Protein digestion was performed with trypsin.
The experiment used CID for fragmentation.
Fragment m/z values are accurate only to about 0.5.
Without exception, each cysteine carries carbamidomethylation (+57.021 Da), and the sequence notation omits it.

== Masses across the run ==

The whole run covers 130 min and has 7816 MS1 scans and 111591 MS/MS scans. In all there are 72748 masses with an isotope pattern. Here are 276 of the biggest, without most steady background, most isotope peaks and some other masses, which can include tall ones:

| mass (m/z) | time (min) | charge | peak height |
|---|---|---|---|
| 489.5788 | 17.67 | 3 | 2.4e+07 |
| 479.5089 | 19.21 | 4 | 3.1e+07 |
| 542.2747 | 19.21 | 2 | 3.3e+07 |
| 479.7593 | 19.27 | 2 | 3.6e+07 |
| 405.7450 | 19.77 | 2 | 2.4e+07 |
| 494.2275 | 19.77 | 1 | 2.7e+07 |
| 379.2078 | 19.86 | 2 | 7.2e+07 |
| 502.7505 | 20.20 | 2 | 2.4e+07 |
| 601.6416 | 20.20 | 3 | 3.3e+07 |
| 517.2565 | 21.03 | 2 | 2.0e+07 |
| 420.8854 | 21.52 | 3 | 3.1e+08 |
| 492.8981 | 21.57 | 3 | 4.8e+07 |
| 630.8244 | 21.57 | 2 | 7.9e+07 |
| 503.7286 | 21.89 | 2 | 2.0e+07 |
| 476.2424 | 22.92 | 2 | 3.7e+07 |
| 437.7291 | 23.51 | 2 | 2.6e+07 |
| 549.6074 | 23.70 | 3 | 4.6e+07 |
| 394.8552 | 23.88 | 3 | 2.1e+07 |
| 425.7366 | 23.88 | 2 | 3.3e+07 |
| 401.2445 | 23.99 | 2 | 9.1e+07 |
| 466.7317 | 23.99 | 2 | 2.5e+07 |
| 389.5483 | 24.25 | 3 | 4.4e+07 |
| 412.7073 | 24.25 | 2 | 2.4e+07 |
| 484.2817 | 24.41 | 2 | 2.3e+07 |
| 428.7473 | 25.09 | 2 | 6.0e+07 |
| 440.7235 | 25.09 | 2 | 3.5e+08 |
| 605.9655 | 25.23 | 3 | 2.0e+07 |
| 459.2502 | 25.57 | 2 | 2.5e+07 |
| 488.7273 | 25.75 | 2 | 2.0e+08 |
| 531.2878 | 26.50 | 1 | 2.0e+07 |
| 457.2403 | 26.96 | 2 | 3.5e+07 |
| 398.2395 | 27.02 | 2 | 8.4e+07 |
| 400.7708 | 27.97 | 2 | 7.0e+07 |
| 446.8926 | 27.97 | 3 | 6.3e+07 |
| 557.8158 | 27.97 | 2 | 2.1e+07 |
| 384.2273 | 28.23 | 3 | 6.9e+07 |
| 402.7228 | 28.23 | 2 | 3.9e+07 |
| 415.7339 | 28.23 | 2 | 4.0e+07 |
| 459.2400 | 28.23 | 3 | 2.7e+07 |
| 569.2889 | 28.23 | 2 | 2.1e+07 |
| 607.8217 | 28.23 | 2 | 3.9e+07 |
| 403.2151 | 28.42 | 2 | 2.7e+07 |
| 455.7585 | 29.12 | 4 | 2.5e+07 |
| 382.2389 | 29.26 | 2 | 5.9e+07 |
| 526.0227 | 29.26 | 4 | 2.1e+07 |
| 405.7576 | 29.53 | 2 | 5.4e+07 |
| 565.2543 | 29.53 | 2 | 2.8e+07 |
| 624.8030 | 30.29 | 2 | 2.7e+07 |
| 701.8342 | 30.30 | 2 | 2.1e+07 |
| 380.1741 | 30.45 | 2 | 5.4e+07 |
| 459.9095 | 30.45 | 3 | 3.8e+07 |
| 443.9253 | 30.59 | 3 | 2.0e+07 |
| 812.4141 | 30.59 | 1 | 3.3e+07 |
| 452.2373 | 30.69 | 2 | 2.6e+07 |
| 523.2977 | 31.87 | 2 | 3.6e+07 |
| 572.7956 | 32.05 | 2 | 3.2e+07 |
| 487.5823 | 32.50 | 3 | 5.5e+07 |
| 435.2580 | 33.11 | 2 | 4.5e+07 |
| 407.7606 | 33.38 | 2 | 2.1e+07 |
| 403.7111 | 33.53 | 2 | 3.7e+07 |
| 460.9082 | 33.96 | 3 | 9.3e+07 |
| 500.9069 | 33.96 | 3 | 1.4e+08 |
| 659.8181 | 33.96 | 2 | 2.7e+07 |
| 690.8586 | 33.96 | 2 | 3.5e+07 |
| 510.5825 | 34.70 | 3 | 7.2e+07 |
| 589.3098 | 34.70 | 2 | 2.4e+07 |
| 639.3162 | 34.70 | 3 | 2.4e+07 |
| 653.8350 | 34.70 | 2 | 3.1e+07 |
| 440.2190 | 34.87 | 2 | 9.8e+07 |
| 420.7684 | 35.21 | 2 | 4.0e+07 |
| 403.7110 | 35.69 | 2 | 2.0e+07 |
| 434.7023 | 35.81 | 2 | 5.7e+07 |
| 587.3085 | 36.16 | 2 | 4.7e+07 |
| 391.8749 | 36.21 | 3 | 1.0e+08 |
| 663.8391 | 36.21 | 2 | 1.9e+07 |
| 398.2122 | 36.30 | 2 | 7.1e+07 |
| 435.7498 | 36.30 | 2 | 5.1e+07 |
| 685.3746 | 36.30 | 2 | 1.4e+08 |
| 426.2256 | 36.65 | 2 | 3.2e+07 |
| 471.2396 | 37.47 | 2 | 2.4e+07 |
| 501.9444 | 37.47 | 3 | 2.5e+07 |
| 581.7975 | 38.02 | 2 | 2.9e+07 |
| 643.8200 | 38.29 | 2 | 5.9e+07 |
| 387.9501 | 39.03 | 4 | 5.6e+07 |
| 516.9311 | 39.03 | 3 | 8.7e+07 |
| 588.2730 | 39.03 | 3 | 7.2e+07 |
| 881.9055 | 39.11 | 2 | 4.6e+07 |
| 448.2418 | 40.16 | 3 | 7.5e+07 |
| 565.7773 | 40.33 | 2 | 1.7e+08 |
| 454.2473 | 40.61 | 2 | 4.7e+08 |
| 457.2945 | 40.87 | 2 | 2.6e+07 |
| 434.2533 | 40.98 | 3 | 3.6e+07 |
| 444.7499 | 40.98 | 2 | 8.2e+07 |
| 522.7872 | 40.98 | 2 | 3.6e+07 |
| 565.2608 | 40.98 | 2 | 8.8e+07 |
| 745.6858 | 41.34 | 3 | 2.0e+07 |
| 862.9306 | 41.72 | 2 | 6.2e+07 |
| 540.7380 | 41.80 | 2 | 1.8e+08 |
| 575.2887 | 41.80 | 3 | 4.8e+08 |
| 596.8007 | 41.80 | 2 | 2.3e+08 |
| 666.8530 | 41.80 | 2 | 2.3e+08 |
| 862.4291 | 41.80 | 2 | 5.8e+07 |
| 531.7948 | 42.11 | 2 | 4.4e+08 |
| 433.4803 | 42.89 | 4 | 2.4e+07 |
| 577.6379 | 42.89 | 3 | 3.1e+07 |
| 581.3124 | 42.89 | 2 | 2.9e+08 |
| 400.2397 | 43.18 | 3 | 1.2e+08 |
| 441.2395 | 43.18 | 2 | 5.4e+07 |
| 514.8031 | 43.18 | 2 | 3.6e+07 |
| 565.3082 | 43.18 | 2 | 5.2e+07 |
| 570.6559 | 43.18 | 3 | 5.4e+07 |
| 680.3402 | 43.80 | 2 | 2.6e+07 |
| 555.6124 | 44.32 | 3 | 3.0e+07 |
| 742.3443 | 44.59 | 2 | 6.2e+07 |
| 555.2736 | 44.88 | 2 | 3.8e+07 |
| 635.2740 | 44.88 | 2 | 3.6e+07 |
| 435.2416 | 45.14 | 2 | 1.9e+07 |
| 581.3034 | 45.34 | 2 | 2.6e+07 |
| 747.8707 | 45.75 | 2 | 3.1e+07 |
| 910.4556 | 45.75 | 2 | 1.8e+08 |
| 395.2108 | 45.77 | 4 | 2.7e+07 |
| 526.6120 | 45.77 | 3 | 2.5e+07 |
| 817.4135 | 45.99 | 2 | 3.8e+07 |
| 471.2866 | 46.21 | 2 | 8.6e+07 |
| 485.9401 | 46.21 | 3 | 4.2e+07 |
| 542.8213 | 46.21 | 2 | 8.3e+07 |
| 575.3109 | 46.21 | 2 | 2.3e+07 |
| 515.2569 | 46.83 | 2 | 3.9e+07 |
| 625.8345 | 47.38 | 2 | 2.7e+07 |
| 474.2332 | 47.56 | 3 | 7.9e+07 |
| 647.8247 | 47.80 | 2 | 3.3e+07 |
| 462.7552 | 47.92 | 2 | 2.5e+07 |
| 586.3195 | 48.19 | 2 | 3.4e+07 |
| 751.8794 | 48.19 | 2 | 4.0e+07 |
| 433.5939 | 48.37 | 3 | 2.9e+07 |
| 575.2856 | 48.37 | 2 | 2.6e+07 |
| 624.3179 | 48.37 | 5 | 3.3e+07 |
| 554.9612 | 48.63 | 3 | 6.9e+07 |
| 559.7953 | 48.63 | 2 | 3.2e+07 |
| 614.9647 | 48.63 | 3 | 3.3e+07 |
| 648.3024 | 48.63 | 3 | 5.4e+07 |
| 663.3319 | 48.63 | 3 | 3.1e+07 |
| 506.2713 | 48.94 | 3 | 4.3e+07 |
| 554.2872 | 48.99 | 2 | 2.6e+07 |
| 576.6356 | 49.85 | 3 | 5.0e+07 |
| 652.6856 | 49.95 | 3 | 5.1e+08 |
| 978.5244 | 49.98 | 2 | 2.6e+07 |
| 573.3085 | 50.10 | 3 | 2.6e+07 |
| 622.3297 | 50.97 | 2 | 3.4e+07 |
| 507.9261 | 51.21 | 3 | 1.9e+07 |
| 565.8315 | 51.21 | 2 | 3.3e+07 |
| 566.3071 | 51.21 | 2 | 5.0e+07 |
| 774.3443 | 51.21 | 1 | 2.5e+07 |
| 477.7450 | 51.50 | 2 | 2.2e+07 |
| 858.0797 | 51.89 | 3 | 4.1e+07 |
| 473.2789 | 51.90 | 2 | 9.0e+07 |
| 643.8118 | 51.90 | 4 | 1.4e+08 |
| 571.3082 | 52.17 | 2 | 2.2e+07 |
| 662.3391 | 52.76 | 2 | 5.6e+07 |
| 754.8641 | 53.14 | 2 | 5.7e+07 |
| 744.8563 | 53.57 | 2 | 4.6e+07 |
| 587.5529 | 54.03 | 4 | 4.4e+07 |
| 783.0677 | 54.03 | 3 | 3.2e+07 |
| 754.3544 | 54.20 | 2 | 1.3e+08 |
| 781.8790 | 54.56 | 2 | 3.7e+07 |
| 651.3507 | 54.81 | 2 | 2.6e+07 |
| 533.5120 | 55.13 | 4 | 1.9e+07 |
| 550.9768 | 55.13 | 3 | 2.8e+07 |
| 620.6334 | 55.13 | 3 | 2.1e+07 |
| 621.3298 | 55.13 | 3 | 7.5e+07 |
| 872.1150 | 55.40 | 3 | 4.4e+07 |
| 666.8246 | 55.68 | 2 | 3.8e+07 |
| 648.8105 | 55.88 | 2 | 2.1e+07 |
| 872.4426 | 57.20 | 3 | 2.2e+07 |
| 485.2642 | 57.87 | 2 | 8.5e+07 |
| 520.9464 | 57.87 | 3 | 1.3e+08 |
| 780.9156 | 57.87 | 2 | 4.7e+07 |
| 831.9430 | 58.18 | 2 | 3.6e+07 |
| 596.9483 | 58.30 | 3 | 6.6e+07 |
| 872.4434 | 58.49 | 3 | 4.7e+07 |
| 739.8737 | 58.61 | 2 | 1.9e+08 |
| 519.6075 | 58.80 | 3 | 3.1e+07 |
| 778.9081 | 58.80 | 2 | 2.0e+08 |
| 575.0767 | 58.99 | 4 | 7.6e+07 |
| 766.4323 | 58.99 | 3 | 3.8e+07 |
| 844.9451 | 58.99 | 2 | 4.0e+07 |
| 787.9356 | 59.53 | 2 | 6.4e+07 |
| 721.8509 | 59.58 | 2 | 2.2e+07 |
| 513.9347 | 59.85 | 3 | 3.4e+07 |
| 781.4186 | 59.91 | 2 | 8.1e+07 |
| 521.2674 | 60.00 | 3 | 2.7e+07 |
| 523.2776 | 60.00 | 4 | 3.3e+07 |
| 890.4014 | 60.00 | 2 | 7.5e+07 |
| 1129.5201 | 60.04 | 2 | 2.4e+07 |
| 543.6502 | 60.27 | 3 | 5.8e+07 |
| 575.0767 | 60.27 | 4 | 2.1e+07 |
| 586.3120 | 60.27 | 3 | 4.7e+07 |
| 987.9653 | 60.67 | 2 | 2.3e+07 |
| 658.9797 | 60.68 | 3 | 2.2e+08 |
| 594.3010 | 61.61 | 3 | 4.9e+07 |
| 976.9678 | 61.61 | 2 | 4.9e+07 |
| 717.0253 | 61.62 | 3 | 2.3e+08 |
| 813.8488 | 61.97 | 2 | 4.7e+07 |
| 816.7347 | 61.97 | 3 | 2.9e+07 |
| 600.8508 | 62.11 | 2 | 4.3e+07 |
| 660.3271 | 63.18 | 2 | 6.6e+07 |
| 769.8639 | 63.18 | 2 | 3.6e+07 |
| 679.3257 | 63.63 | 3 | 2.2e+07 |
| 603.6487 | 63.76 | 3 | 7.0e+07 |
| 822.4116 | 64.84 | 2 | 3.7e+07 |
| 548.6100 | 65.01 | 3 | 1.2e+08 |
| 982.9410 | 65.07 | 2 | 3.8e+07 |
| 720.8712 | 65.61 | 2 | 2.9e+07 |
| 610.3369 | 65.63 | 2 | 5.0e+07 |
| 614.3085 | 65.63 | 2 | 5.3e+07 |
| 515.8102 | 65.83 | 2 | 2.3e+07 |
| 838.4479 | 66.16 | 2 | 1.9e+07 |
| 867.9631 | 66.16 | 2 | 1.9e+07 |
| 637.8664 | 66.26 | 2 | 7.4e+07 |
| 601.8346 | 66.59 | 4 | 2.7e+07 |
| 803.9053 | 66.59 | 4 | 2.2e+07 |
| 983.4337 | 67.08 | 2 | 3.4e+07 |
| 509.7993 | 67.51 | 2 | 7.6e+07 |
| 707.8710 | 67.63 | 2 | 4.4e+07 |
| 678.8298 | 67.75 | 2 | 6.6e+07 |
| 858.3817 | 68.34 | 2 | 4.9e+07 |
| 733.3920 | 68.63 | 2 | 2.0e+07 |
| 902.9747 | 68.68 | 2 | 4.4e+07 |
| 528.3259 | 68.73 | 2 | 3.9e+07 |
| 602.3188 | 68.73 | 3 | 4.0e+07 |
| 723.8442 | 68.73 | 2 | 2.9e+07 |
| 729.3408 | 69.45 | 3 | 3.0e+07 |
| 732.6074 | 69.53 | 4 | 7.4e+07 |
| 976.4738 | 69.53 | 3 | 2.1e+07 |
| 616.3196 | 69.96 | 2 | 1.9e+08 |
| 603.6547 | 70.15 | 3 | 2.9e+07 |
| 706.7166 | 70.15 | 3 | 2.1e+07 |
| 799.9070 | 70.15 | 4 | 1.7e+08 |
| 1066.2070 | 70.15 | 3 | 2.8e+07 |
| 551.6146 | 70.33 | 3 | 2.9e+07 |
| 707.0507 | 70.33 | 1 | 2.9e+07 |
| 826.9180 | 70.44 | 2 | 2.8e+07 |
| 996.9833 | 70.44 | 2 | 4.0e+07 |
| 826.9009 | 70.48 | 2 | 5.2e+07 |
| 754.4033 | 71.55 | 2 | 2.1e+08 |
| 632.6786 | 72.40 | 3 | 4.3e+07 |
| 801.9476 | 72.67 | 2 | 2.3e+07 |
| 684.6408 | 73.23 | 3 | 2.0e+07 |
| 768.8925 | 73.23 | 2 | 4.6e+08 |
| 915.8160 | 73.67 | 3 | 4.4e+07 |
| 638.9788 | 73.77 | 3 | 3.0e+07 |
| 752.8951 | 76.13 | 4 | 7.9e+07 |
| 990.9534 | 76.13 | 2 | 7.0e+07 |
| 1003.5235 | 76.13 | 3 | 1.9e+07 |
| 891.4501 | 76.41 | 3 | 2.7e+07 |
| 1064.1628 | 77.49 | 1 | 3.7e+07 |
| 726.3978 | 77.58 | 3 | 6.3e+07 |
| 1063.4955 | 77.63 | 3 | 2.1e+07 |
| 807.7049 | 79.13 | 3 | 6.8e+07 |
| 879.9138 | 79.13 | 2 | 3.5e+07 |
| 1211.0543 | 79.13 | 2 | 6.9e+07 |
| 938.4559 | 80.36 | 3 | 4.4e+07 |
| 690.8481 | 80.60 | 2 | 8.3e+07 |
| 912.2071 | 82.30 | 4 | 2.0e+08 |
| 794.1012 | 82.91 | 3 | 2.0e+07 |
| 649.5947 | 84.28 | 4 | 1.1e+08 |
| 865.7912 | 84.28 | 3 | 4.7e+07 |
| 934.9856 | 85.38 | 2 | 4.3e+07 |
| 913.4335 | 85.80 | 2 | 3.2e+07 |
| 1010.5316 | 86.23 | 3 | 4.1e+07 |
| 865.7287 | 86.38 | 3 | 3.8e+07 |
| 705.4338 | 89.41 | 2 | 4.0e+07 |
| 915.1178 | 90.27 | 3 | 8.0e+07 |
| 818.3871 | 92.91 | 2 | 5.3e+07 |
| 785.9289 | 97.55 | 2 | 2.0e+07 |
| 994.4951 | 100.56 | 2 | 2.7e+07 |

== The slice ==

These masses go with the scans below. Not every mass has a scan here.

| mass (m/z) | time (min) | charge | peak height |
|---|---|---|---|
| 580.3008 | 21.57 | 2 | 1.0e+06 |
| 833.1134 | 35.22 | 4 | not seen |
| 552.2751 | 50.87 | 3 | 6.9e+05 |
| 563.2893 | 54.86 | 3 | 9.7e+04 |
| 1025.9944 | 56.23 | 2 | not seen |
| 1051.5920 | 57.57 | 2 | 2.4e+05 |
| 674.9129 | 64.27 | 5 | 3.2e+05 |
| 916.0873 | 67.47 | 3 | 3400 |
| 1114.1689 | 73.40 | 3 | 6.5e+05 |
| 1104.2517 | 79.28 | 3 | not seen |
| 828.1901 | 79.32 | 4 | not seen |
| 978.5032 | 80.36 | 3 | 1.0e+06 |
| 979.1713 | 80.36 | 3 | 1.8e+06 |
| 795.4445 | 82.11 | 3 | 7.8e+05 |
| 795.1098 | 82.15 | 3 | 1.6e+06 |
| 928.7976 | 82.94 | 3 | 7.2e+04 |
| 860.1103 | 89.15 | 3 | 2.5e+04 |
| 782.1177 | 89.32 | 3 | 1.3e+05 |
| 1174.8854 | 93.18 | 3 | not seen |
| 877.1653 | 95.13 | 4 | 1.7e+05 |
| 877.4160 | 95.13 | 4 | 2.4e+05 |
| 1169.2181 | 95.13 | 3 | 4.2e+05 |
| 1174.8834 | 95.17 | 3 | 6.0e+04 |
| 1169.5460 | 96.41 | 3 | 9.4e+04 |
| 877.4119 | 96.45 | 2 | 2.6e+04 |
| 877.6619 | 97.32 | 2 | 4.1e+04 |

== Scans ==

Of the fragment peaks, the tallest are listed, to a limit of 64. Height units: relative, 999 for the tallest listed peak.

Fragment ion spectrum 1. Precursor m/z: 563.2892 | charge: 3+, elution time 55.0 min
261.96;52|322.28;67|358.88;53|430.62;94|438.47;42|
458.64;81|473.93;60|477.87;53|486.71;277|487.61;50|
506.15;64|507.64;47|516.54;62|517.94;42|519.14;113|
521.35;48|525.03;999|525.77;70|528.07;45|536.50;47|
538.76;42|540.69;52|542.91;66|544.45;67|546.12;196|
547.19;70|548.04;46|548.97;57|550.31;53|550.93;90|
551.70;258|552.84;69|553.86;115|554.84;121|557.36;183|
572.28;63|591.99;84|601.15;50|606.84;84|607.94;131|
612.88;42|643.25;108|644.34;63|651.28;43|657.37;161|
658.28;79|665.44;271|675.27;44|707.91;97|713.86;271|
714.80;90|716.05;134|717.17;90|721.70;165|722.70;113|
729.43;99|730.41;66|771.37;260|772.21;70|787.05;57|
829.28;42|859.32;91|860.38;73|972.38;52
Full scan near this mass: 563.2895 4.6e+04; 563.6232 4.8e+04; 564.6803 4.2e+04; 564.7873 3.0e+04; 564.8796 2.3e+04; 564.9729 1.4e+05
Assignment: N(+0.98)DKDIELSEHFLVK 98%
Fragment ions:
m/z 430.62: y7++
m/z 458.64: b8++
m/z 473.93: b4+
m/z 486.71: y8++ or y12+++
m/z 506.15: y4+
m/z 525.03: y13+++
m/z 551.70: y9++
m/z 557.36: parent-H2O+++
m/z 591.99: b10++
m/z 607.94: y10++
m/z 643.25: y5+
m/z 665.44: y11++ or b11++
m/z 716.05: b6+
m/z 721.70: b12++
m/z 729.43: y12++
m/z 771.37: b13++
m/z 787.05: y13++
m/z 829.28: b7+
m/z 859.32: y7+
m/z 972.38: y8+

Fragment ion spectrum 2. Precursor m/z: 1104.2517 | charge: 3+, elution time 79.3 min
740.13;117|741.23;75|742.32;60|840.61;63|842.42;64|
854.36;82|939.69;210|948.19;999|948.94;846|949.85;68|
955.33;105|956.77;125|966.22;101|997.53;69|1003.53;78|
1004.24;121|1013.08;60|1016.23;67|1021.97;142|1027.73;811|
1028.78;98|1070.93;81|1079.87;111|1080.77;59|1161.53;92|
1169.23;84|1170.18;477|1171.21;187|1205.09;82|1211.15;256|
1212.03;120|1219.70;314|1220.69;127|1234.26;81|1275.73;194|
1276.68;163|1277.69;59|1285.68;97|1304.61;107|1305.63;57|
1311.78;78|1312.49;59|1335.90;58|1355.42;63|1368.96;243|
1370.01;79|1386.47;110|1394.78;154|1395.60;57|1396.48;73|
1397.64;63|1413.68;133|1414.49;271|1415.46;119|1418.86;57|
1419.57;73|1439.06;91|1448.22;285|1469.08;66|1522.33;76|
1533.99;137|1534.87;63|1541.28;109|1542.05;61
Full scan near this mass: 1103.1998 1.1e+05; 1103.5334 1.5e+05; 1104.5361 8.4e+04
Assignment: GNLEQVKEYQDLLTPLLHQTTEGYPVVPK isolated at M+1 15% / GNLEQVKEYQDLLTPLLHQ(+0.98)TTEGYPVVPK 15%
Fragment ions for the first candidate:
m/z 1161.53: b20++ or a10+
m/z 1304.61: b11+ or b23++
m/z 1386.47: b24++
m/z 1533.99: b27++

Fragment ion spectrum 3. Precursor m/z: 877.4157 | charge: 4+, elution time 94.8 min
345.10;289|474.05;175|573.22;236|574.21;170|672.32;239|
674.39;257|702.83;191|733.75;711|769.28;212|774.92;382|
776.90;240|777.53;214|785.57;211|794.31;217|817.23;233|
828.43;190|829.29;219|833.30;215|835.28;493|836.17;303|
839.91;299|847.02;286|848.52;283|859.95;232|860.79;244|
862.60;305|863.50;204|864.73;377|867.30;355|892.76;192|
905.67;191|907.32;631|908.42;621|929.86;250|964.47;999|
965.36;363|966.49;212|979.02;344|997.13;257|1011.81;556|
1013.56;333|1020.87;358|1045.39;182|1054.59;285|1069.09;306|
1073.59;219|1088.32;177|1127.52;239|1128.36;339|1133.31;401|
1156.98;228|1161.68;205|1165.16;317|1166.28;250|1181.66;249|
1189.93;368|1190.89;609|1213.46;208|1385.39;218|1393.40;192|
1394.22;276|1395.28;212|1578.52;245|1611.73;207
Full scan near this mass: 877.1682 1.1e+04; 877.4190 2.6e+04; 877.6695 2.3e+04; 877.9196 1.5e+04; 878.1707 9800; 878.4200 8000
Assignment: IEFEQFLPMMQAISNNKDQGGYEDFVEGLR isolated at M+1 90%
Fragment ions:
m/z 345.10: y3+
m/z 474.05: y4+
m/z 573.22: y5+
m/z 794.31: b6+
m/z 817.23: y7-H2O+
m/z 835.28: y7+
m/z 836.17: y7+ M+1
m/z 867.30: y23+++
m/z 907.32: b7+
m/z 964.47: y8+ or y17++
m/z 1011.81: b17++
m/z 1020.87: y18++
m/z 1069.09: b18++
m/z 1127.52: y9+
m/z 1133.31: b19++
m/z 1161.68: b20++
m/z 1189.93: b21++
m/z 1393.40: b24++
m/z 1578.52: b13+

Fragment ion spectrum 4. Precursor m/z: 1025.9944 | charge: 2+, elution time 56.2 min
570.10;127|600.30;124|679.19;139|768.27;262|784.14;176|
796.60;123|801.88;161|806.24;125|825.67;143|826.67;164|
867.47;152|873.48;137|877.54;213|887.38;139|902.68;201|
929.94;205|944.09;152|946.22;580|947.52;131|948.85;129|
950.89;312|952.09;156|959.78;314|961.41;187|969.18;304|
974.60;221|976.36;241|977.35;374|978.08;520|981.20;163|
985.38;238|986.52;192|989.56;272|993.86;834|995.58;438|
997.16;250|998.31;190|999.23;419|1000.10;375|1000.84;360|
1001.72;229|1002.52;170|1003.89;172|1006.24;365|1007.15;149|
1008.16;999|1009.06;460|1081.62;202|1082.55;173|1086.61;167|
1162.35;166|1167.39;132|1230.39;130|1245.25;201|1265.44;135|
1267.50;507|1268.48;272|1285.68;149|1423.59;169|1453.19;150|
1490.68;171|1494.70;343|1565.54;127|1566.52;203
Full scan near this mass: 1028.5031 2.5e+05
Assignment: VAAEN(+0.98)AAGVGEPSEPSVFYR 30% / VAAENAAGVGEPSEPSVFYR isolated at M+1 20%
Fragment ions for the first candidate:
m/z 600.30: a7+
m/z 768.27: y6+
m/z 784.14: b9+
m/z 976.36: y19++
m/z 1081.62: y9+
m/z 1082.55: y9+ M+1
m/z 1265.44: b14-H2O+
m/z 1267.50: y11+
m/z 1268.48: y11+ M+1
m/z 1423.59: y13+
m/z 1494.70: y14+
m/z 1565.54: y15+
m/z 1566.52: b17+

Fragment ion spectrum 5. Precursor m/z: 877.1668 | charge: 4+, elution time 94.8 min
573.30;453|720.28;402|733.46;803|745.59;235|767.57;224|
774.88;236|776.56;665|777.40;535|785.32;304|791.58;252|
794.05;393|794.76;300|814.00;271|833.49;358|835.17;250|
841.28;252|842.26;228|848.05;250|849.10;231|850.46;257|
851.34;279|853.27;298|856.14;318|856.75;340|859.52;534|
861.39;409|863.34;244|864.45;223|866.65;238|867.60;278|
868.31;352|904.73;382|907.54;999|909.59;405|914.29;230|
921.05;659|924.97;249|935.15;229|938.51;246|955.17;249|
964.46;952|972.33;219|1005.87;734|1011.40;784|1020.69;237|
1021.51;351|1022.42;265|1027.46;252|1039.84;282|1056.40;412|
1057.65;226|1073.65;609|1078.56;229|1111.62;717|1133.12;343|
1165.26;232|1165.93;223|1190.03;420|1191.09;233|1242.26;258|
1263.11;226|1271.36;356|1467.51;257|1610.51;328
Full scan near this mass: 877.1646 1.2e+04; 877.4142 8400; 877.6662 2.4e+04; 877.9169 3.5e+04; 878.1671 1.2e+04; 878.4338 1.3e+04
Assignment: IEFEQFLPMMQAISNNKDQGGYEDFVEGLR 90%
Fragment ions:
m/z 573.30: y5+
m/z 720.28: y6+
m/z 835.17: y7+ or y22+++
m/z 907.54: b7+
m/z 921.05: y16++
m/z 938.51: b16-H2O++
m/z 964.46: y8+
m/z 1011.40: b17++
m/z 1039.84: y27+++
m/z 1056.40: y19++
m/z 1133.12: b19++
m/z 1190.03: b21++
m/z 1271.36: b22++
m/z 1467.51: b25++ or y13-NH3+

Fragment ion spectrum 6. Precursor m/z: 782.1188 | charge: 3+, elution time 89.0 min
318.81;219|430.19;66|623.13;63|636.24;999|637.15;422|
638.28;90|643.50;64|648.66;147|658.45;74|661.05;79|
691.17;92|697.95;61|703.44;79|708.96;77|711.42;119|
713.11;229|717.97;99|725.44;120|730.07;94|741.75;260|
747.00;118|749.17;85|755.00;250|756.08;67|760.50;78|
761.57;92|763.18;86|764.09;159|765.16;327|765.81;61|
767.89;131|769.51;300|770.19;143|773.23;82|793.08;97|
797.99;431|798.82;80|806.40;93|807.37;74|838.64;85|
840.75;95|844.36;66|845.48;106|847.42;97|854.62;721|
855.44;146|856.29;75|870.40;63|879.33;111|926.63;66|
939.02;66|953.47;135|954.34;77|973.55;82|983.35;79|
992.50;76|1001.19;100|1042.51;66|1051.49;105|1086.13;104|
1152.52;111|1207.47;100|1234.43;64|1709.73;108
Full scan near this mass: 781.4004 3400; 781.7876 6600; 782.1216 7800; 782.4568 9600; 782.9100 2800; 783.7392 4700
Assignment: LATLAALDALAQSQGLGLPPPAVR isolated at M+1 90%
Fragment ions:
m/z 318.81: y6++
m/z 636.24: y6+
m/z 637.15: y6+ M+1
m/z 713.11: b15++
m/z 749.17: y7+
m/z 760.50: b16-H2O++
m/z 769.51: b16++ or b8+
m/z 797.99: b17++
m/z 806.40: y8+
m/z 845.48: y17++ or b18-H2O++
m/z 854.62: b18++
m/z 953.47: b10+
m/z 954.34: b10+ M+1
m/z 1152.52: b12+

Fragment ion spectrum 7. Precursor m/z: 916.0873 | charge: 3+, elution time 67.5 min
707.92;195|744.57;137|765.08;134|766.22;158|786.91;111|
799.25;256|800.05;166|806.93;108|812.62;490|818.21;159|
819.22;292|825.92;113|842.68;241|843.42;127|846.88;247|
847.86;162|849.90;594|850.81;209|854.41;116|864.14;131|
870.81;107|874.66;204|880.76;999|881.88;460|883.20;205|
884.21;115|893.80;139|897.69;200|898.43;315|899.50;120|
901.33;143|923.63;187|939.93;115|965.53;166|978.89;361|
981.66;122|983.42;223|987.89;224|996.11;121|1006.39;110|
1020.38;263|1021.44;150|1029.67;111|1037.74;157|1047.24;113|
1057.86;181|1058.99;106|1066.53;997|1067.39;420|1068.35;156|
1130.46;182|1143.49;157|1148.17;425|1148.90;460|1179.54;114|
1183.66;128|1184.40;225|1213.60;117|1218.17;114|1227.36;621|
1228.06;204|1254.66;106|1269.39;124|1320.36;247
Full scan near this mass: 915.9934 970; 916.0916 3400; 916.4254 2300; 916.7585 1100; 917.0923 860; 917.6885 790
Assignment: YESAYGTQFTPCQLLLDHANN(+0.98)SSK isolated at M+1 25% / YESAYGTQFTPCQLLLDHAN(+0.98)NSSK isolated at M+1 25%
Fragment ions for the first candidate:
m/z 849.90: y15++
m/z 880.76: b15++
m/z 923.63: y16++
m/z 1066.53: y19++
m/z 1130.46: b10-H2O+
m/z 1148.17: y20++
m/z 1183.66: y21++
m/z 1227.36: y22++

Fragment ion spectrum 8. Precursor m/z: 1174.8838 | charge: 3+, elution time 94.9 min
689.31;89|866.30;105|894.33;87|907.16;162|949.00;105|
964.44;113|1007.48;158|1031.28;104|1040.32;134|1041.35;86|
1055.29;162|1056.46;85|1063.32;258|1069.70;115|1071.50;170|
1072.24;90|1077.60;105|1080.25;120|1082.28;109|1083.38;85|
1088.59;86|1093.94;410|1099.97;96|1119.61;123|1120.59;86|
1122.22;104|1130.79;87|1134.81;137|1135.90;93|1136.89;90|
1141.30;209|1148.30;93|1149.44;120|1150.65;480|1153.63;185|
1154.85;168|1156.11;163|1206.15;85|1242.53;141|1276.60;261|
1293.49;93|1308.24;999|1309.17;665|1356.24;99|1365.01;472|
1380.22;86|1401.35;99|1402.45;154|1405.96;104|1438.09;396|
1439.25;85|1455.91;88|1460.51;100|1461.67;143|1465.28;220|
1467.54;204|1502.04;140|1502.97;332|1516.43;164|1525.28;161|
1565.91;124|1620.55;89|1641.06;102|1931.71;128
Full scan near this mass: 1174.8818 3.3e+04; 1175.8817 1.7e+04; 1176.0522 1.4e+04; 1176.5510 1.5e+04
Assignment: IEFEQFLPMM(+15.99)QAISNNKDQGGYEDFVEGLR isolated at M+1 25%
Fragment ions:
m/z 964.44: y8+
m/z 1093.94: y28+++
m/z 1141.30: b19++
m/z 1308.24: y23++
m/z 1365.01: y24++
m/z 1438.09: y25++
m/z 1467.54: y13-NH3+

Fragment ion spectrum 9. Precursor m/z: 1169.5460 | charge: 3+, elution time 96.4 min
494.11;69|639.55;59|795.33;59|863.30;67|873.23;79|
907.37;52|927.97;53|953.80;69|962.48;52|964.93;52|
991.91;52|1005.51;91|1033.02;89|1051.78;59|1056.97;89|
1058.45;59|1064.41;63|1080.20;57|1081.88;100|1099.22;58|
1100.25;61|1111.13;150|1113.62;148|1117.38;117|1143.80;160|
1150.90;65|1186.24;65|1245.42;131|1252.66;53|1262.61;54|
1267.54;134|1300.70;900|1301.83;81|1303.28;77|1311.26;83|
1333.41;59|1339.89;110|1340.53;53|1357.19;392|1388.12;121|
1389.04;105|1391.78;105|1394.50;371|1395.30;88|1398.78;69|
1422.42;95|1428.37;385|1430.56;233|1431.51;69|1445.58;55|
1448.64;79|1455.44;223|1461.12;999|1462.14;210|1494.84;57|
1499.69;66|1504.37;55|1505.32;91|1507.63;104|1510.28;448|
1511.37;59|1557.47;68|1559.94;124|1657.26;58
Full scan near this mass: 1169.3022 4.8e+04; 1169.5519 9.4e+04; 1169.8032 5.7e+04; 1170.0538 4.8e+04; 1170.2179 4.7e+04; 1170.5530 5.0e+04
Assignment: IEFEQFLPMMQAISNNKDQ(+0.98)GGYEDFVEGLR 15% / IEFEQFLPMMQAISNN(+0.98)KDQGGYEDFVEGLR 15% / IEFEQFLPMMQAISN(+0.98)NKDQGGYEDFVEGLR 10%
Fragment ions for the first candidate:
m/z 907.37: b7+
m/z 964.93: y17++
m/z 1056.97: y19++
m/z 1300.70: y23++
m/z 1357.19: y24++
m/z 1394.50: b11+ or b24++
m/z 1430.56: y25++
m/z 1448.64: b12-NH3+
m/z 1494.84: y26++

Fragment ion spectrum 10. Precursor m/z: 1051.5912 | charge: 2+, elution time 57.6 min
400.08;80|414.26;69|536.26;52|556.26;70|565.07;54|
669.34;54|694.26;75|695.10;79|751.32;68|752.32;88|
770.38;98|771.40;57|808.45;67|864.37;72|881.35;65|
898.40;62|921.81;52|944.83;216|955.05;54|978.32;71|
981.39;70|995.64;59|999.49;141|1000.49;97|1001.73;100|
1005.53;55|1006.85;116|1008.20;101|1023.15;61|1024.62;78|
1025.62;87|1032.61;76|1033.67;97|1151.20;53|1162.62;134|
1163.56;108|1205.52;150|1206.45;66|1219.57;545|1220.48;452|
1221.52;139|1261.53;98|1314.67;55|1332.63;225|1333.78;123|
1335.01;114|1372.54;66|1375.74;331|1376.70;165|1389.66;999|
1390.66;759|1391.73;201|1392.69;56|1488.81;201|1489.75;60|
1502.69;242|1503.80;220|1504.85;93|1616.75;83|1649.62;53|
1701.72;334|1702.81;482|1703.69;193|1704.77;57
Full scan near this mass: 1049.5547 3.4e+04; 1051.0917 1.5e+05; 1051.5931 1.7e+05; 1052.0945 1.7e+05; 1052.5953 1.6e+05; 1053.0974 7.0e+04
Assignment: VNNASLIGLGYTQTLRPGVK isolated at M+1 90%
Fragment ions:
m/z 400.08: y4+
m/z 556.26: y5+
m/z 669.34: y6+
m/z 694.26: b7-H2O+
m/z 751.32: b8-H2O+
m/z 752.32: b8-NH3+ or y7-H2O+
m/z 770.38: y7+
m/z 771.40: y7+ M+1
m/z 808.45: y15++
m/z 864.37: b9-H2O+
m/z 881.35: y8-NH3+
m/z 898.40: y8+
m/z 944.83: y18++
m/z 981.39: y9-H2O+
m/z 999.49: y9+
m/z 1000.49: y9+ M+1
m/z 1001.73: y19++
m/z 1162.62: y10+
m/z 1163.56: y10+ M+1
m/z 1219.57: y11+
m/z 1220.48: y11+ M+1
m/z 1332.63: y12+
m/z 1333.78: y12+ M+1
m/z 1389.66: y13+
m/z 1390.66: y13+ M+1
m/z 1502.69: y14+
m/z 1503.80: y14+ M+1
m/z 1701.72: b16+
m/z 1702.81: y16+
m/z 1703.69: y16+ M+1

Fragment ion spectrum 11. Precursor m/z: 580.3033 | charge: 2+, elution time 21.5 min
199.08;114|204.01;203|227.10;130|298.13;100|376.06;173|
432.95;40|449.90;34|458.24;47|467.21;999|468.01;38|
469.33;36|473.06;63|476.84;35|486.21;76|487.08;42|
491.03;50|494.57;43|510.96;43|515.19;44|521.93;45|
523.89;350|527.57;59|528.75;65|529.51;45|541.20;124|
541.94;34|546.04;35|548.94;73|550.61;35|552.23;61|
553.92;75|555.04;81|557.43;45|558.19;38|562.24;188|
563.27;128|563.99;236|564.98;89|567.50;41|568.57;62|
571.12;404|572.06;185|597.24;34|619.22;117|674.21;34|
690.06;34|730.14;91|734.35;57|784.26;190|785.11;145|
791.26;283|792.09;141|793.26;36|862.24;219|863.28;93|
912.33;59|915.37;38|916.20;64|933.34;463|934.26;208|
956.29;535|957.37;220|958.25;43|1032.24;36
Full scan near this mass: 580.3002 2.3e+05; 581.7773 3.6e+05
Assignment: LLAAGDKDGDGK 99%
Fragment ions:
m/z 199.08: a2+
m/z 204.01: y2+
m/z 227.10: b2+
m/z 298.13: b3+
m/z 376.06: y4+
m/z 467.21: y10++
m/z 473.06: y5-H2O+
m/z 491.03: y5+
m/z 523.89: y11++
m/z 541.20: b6+
m/z 571.12: parent-H2O++
m/z 619.22: y6+
m/z 734.35: y7+
m/z 784.26: b8+
m/z 791.26: y8+
m/z 792.09: y8+ M+1
m/z 862.24: y9+
m/z 863.28: y9+ M+1
m/z 915.37: y10-H2O+
m/z 933.34: y10+
m/z 934.26: y10+ M+1
m/z 956.29: b10+
m/z 957.37: b10+ M+1

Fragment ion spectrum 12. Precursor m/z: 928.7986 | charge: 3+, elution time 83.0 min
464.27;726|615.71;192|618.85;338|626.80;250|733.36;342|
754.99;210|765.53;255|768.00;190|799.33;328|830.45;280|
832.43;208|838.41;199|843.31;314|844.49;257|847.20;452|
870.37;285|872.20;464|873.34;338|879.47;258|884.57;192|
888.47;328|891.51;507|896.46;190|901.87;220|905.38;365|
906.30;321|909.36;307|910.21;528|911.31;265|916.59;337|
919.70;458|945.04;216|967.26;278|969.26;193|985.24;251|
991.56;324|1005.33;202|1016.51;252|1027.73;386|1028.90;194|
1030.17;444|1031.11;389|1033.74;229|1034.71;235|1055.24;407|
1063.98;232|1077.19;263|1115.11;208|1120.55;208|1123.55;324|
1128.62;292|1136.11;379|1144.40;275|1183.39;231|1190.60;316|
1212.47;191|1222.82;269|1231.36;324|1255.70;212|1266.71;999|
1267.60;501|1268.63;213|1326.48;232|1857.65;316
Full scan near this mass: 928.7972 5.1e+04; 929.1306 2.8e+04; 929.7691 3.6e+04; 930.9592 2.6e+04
Assignment: EAEALLQSMGLTTDSPIVPPPMSPSSK isolated at M+1 60% / EAEALLQ(+0.98)SMGLTTDSPIVPPPMSPSSK 15%
Fragment ions for the first candidate:
m/z 464.27: y9++
m/z 618.85: y12++
m/z 733.36: y7+
m/z 765.53: b15-H2O++
m/z 830.45: y8+
m/z 870.37: b17-H2O++
m/z 879.47: b17++
m/z 1183.39: y23-H2O++ or b23++
m/z 1266.71: b25-H2O++

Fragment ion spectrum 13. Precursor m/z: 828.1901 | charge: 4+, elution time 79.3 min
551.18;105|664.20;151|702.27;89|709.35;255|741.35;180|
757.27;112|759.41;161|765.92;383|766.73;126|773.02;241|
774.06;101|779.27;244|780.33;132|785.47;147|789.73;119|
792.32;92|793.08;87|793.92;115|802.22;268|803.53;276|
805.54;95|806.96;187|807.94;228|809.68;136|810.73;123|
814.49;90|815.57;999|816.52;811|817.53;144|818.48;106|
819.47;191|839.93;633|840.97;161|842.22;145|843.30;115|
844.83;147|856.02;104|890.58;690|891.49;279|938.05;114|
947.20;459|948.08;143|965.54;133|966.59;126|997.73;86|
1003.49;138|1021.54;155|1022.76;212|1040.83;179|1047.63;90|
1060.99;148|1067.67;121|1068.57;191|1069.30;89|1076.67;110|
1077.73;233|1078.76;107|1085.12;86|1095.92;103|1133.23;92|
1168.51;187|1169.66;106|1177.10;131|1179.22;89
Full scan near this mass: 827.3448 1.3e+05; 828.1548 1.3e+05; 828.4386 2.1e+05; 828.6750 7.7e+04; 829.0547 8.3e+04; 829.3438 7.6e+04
Assignment: GNLEQVKEYQDLLTPLLHQTTEGYPVVPK 90%
Fragment ions:
m/z 759.41: y7+
m/z 765.92: b13++
m/z 839.93: y15++
m/z 890.58: y16++ or y23+++
m/z 947.20: y17++
m/z 1060.99: y19++

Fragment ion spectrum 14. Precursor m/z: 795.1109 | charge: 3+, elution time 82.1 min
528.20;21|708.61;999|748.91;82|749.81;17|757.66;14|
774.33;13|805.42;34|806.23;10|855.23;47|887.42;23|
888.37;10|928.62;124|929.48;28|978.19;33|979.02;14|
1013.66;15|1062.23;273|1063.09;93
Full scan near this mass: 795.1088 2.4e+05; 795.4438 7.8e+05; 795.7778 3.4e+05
Assignment: LFPAVFVLPTHQNVVQFELGK 90%
Fragment ions:
m/z 528.20: b5+
m/z 708.61: y19+++
m/z 748.91: y13++
m/z 774.33: b7+
m/z 805.42: y14++
m/z 855.23: y15++
m/z 887.42: b8+
m/z 888.37: b8+ M+1
m/z 928.62: y16++
m/z 978.19: y17++
m/z 1062.23: y19++

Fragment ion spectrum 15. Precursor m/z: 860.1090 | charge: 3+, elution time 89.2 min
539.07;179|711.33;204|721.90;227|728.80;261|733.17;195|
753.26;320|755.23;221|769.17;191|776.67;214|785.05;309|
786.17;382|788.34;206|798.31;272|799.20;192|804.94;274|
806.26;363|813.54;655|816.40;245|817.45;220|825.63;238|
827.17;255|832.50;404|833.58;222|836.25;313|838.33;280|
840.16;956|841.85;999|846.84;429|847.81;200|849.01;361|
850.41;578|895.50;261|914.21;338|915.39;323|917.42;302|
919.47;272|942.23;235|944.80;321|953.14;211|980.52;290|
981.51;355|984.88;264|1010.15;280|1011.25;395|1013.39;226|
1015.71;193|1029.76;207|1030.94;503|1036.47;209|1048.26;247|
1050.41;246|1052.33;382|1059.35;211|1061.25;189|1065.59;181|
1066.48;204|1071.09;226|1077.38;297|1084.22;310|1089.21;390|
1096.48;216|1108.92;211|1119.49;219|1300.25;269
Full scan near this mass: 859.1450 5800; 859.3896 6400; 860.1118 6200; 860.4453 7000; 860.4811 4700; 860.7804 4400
Assignment: ELGAFGLQVPSELGGLGLSN(+0.98)TQYAR 55% / ELGAFGLQVPSELGGLGLSNTQ(+0.98)YAR 30%
Fragment ions for the first candidate:
m/z 753.26: y6+
m/z 785.05: b16++
m/z 798.31: b8-H2O+
m/z 813.54: b17++
m/z 816.40: b8+
m/z 832.50: y16++
m/z 840.16: y7+
m/z 1030.94: y20++

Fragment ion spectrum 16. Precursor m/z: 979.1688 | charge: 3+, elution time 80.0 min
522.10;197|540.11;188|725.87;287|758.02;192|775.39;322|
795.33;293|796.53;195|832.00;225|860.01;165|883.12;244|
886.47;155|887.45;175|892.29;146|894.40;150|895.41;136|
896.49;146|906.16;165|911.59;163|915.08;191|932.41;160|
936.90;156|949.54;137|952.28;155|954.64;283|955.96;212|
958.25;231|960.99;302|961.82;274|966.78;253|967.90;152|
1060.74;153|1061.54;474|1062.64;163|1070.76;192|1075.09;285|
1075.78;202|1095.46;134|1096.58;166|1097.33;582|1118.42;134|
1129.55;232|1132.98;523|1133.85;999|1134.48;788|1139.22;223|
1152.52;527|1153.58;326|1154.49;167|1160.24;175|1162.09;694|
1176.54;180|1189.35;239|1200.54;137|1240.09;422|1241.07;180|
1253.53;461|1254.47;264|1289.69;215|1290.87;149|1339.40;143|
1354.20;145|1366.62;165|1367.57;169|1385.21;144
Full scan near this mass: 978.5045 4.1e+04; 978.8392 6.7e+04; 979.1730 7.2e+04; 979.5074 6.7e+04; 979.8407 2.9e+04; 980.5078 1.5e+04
Assignment: EPPSFVQ(+0.98)KPDPMDVLTGSNVTFTSIVK isolated at M+1 30% / EPPSFVQKPDPMDVLTGSN(+0.98)VTFTSIVK isolated at M+1 10%
Fragment ions for the first candidate:
m/z 540.11: b5-H2O+
m/z 795.33: y7+
m/z 894.40: y8+
m/z 1061.54: b20-H2O++
m/z 1070.76: b20++
m/z 1075.09: y20++
m/z 1095.46: y10+
m/z 1152.52: y11+
m/z 1153.58: y11+ M+1
m/z 1189.35: y22++
m/z 1253.53: y12+
m/z 1254.47: y12+ M+1
m/z 1366.62: y13+
m/z 1367.57: y13+ M+1

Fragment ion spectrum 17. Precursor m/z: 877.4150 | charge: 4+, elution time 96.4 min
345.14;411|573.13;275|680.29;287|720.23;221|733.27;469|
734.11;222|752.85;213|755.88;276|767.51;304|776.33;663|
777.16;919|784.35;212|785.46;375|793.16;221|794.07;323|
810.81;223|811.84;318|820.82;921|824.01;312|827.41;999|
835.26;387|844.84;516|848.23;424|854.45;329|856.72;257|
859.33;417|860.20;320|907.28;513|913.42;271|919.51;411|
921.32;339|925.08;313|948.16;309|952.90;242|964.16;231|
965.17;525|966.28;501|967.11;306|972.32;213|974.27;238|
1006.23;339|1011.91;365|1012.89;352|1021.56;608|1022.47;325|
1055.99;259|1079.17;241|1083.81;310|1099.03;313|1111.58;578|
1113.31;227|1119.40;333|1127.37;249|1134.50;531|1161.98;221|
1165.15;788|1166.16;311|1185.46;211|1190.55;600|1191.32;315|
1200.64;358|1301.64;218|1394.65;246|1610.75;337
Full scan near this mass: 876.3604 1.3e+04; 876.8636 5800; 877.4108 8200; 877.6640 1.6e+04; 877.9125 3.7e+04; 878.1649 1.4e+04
Assignment: IEFEQFLPMMQAISN(+0.98)NKDQGGYEDFVEGLR 40% / IEFEQFLPMMQAISNN(+0.98)KDQGGYEDFVEGLR 35% / IEFEQFLPMMQAISNNKDQ(+0.98)GGYEDFVEGLR 15%
Fragment ions for the first candidate:
m/z 345.14: y3+
m/z 573.13: y5+
m/z 720.23: y6+
m/z 794.07: b6+
m/z 835.26: y7+
m/z 907.28: b7+
m/z 921.32: y16++
m/z 948.16: b16++
m/z 964.16: y8+
m/z 965.17: y17++
m/z 1011.91: b17++
m/z 1021.56: y18++
m/z 1127.37: y9+
m/z 1161.98: b20++
m/z 1190.55: b21++
m/z 1394.65: b11+

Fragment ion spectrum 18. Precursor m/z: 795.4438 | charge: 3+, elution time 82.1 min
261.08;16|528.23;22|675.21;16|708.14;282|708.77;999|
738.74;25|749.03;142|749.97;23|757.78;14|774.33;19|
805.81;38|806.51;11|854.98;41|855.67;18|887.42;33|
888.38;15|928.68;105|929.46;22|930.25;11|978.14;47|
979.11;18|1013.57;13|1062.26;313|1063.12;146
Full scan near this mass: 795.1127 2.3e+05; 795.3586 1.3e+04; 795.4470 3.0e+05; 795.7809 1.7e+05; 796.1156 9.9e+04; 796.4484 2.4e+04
Assignment: LFPAVFVLPTHQNVVQFELGK isolated at M+1 90%
Fragment ions:
m/z 261.08: b2+
m/z 528.23: b5+
m/z 708.77: y19+++
m/z 749.03: y13++
m/z 774.33: b7+
m/z 805.81: y14++
m/z 854.98: y15++
m/z 887.42: b8+
m/z 888.38: b8+ M+1
m/z 928.68: y16++
m/z 978.14: y17++
m/z 1062.26: y19++

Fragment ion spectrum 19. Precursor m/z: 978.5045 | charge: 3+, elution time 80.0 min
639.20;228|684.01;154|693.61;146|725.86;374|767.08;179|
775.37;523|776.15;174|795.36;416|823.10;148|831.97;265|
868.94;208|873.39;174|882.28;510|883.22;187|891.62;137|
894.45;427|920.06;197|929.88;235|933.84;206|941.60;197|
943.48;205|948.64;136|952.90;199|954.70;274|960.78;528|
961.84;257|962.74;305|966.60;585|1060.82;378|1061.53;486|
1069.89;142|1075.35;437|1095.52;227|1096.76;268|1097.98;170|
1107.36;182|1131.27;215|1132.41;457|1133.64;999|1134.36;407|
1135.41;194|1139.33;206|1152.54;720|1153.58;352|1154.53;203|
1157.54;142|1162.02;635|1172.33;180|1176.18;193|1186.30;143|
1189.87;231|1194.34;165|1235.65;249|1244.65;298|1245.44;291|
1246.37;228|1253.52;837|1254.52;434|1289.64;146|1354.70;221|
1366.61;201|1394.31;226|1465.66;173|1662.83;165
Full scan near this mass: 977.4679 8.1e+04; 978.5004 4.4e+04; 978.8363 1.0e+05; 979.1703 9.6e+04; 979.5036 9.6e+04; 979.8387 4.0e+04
Assignment: EPPSFVQKPDPMDVLTGSNVTFTSIVK 99%
Fragment ions:
m/z 639.20: b6-H2O+
m/z 684.01: y13++
m/z 725.86: b13-H2O++
m/z 775.37: b14-H2O++
m/z 795.36: y7+
m/z 831.97: b15-H2O++
m/z 891.62: b16++
m/z 894.45: y8+
m/z 920.06: b17++
m/z 962.74: y18++
m/z 1069.89: b20++
m/z 1075.35: y20++
m/z 1095.52: y10+
m/z 1139.33: y21++
m/z 1152.54: y11+
m/z 1153.58: y11+ M+1
m/z 1194.34: b22++
m/z 1235.65: b23-H2O++ or y12-H2O+
m/z 1244.65: b23++
m/z 1253.52: y12+
m/z 1254.52: y12+ M+1
m/z 1354.70: y25++
m/z 1366.61: y13+
m/z 1394.31: b26++
m/z 1465.66: y14+

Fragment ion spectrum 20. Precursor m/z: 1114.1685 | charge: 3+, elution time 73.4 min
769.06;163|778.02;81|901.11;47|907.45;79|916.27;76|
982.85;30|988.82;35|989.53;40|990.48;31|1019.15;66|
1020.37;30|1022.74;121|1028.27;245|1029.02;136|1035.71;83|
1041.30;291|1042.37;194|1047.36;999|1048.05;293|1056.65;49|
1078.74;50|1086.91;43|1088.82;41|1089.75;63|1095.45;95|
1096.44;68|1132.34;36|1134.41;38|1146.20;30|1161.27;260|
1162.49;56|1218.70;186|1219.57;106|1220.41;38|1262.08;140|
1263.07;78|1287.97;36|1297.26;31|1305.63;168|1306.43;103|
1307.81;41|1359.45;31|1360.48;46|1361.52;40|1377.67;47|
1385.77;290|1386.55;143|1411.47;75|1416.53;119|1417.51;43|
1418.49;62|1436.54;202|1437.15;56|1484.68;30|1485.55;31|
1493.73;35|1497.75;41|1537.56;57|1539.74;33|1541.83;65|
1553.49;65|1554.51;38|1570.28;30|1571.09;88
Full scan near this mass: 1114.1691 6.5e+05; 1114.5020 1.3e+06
Assignment: SLGPNTCSSN(+0.98)GSSLYFIHGPNLYCYSSIDK isolated at M+1 90%
Fragment ions:
m/z 907.45: y15++
m/z 1028.27: y27+++
m/z 1035.71: y8+
m/z 1047.36: y28+++
m/z 1161.27: y20++
m/z 1218.70: y21++
m/z 1262.08: y22++
m/z 1305.63: y23++ or b24-H2O++
m/z 1385.77: y24++
m/z 1416.53: y12+
m/z 1417.51: y12+ M+1
m/z 1436.54: y25++
m/z 1539.74: b28++
m/z 1541.83: y27++
m/z 1570.28: y28++

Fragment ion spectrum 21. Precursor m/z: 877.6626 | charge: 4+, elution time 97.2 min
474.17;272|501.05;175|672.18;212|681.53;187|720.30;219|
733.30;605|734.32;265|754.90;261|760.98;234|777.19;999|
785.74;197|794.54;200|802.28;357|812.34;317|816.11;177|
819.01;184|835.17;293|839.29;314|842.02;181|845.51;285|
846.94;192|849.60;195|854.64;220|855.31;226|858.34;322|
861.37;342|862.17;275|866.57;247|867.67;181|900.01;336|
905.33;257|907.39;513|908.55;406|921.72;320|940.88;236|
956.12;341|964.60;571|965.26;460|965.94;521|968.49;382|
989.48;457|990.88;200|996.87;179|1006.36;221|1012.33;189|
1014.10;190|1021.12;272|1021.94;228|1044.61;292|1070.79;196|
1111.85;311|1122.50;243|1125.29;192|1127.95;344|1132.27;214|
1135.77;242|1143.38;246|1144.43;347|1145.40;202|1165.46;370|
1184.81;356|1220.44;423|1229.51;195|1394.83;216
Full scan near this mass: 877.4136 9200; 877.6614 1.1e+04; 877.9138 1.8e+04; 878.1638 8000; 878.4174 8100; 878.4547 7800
Assignment: IEFEQFLPMMQAISN(+0.98)NKDQGGYEDFVEGLR isolated at M+1 80%
Fragment ions:
m/z 474.17: y4+
m/z 681.53: y18+++
m/z 720.30: y6+
m/z 794.54: b6+
m/z 905.33: y24+++
m/z 907.39: b7+
m/z 921.72: y16++
m/z 964.60: y8+
m/z 965.26: y17++
m/z 1012.33: b17++
m/z 1132.27: y29+++
m/z 1135.77: b9+
m/z 1184.81: y10+
m/z 1394.83: b11+

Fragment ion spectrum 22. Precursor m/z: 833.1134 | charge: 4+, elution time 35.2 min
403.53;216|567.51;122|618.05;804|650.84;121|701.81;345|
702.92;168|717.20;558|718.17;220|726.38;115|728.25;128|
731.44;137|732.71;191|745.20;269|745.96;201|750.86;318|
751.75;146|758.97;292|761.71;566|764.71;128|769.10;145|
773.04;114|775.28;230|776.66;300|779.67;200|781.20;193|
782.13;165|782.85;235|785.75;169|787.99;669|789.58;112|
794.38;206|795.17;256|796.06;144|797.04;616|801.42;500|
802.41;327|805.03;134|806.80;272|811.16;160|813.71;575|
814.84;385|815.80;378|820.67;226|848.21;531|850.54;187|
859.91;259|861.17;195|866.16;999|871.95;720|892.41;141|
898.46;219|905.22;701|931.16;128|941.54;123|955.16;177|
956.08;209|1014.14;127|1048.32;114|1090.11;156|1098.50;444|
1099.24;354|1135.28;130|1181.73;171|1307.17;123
Assignment: HAEQNGPVDGQGDNPGSQAAEHGADTAVPSDGDK isolated at M+1 35% / HAEQN(+0.98)GPVDGQGDNPGSQAAEHGADTAVPSDGDK 15%
Fragment ions for the first candidate:
m/z 618.05: y6+
m/z 717.20: y7+
m/z 718.17: y7+ M+1
m/z 758.97: b15++
m/z 787.99: y8+
m/z 794.38: y25+++
m/z 955.16: y20++ or y30+++
m/z 1098.50: y23++
m/z 1099.24: b22++

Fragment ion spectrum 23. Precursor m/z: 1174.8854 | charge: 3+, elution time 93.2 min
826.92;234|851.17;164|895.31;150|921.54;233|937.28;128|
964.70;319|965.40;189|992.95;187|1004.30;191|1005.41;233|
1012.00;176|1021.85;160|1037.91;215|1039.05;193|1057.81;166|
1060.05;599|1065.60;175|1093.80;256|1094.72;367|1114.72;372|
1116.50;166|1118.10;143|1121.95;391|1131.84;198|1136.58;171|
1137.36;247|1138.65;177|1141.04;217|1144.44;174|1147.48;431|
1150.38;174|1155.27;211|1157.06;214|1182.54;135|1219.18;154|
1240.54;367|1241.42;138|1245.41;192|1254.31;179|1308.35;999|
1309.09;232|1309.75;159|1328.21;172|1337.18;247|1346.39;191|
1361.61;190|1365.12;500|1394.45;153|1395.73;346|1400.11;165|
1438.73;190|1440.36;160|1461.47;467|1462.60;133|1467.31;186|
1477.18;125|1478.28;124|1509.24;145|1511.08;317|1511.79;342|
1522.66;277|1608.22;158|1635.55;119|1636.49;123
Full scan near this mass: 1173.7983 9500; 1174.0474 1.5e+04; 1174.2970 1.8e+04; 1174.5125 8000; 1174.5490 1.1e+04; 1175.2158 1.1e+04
Assignment: PRAGGAESGPEEDALSLGAEACNFMQPLGGRSYK 20% / IEFEQFLPM(+15.99)MQAISNNKDQGGYEDFVEGLR isolated at M+1 10%
Fragment ions for the first candidate:
m/z 1005.41: y9+ or y28+++
m/z 1136.58: y10+
m/z 1138.65: b12+
m/z 1635.55: y32++

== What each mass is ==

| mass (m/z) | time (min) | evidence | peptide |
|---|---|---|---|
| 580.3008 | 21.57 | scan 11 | LLAAGDKDGDGK |
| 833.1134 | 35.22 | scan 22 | HAEQNGPVDGQGDNPGSQAAEHGADTAVPSDGDK isolated at M+1 (only a guess) |
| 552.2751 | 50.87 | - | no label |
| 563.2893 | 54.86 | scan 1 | N(+0.98)DKDIELSEHFLVK |
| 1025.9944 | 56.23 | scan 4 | VAAEN(+0.98)AAGVGEPSEPSVFYR (only a guess) |
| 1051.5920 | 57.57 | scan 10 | VNNASLIGLGYTQTLRPGVK isolated at M+1 |
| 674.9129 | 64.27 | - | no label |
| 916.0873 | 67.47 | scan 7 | YESAYGTQFTPCQLLLDHANN(+0.98)SSK isolated at M+1 (only a guess) |
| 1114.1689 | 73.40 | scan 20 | SLGPNTCSSN(+0.98)GSSLYFIHGPNLYCYSSIDK isolated at M+1 |
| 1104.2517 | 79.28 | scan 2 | GNLEQVKEYQDLLTPLLHQTTEGYPVVPK isolated at M+1 (only a guess) |
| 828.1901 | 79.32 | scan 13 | GNLEQVKEYQDLLTPLLHQTTEGYPVVPK |
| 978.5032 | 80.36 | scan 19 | EPPSFVQKPDPMDVLTGSNVTFTSIVK |
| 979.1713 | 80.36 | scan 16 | EPPSFVQ(+0.98)KPDPMDVLTGSNVTFTSIVK isolated at M+1 (only a guess) |
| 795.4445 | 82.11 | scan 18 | LFPAVFVLPTHQNVVQFELGK isolated at M+1 |
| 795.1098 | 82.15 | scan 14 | LFPAVFVLPTHQNVVQFELGK |
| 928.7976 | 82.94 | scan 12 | EAEALLQSMGLTTDSPIVPPPMSPSSK isolated at M+1 (uncertain) |
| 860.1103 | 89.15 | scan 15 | ELGAFGLQVPSELGGLGLSN(+0.98)TQYAR (site uncertain) |
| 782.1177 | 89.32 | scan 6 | LATLAALDALAQSQGLGLPPPAVR isolated at M+1 |
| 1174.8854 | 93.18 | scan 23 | PRAGGAESGPEEDALSLGAEACNFMQPLGGRSYK (only a guess) |
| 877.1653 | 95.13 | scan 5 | IEFEQFLPMMQAISNNKDQGGYEDFVEGLR |
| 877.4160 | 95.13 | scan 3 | IEFEQFLPMMQAISNNKDQGGYEDFVEGLR isolated at M+1 |
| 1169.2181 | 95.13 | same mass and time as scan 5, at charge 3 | IEFEQFLPMMQAISNNKDQGGYEDFVEGLR |
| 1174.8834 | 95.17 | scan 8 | IEFEQFLPMM(+15.99)QAISNNKDQGGYEDFVEGLR isolated at M+1 (only a guess) |
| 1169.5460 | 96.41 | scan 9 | IEFEQFLPMMQAISNNKDQ(+0.98)GGYEDFVEGLR (only a guess) |
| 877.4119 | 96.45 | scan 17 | IEFEQFLPMMQAISN(+0.98)NKDQGGYEDFVEGLR (site uncertain) |
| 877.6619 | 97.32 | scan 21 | IEFEQFLPMMQAISN(+0.98)NKDQGGYEDFVEGLR isolated at M+1 (uncertain) |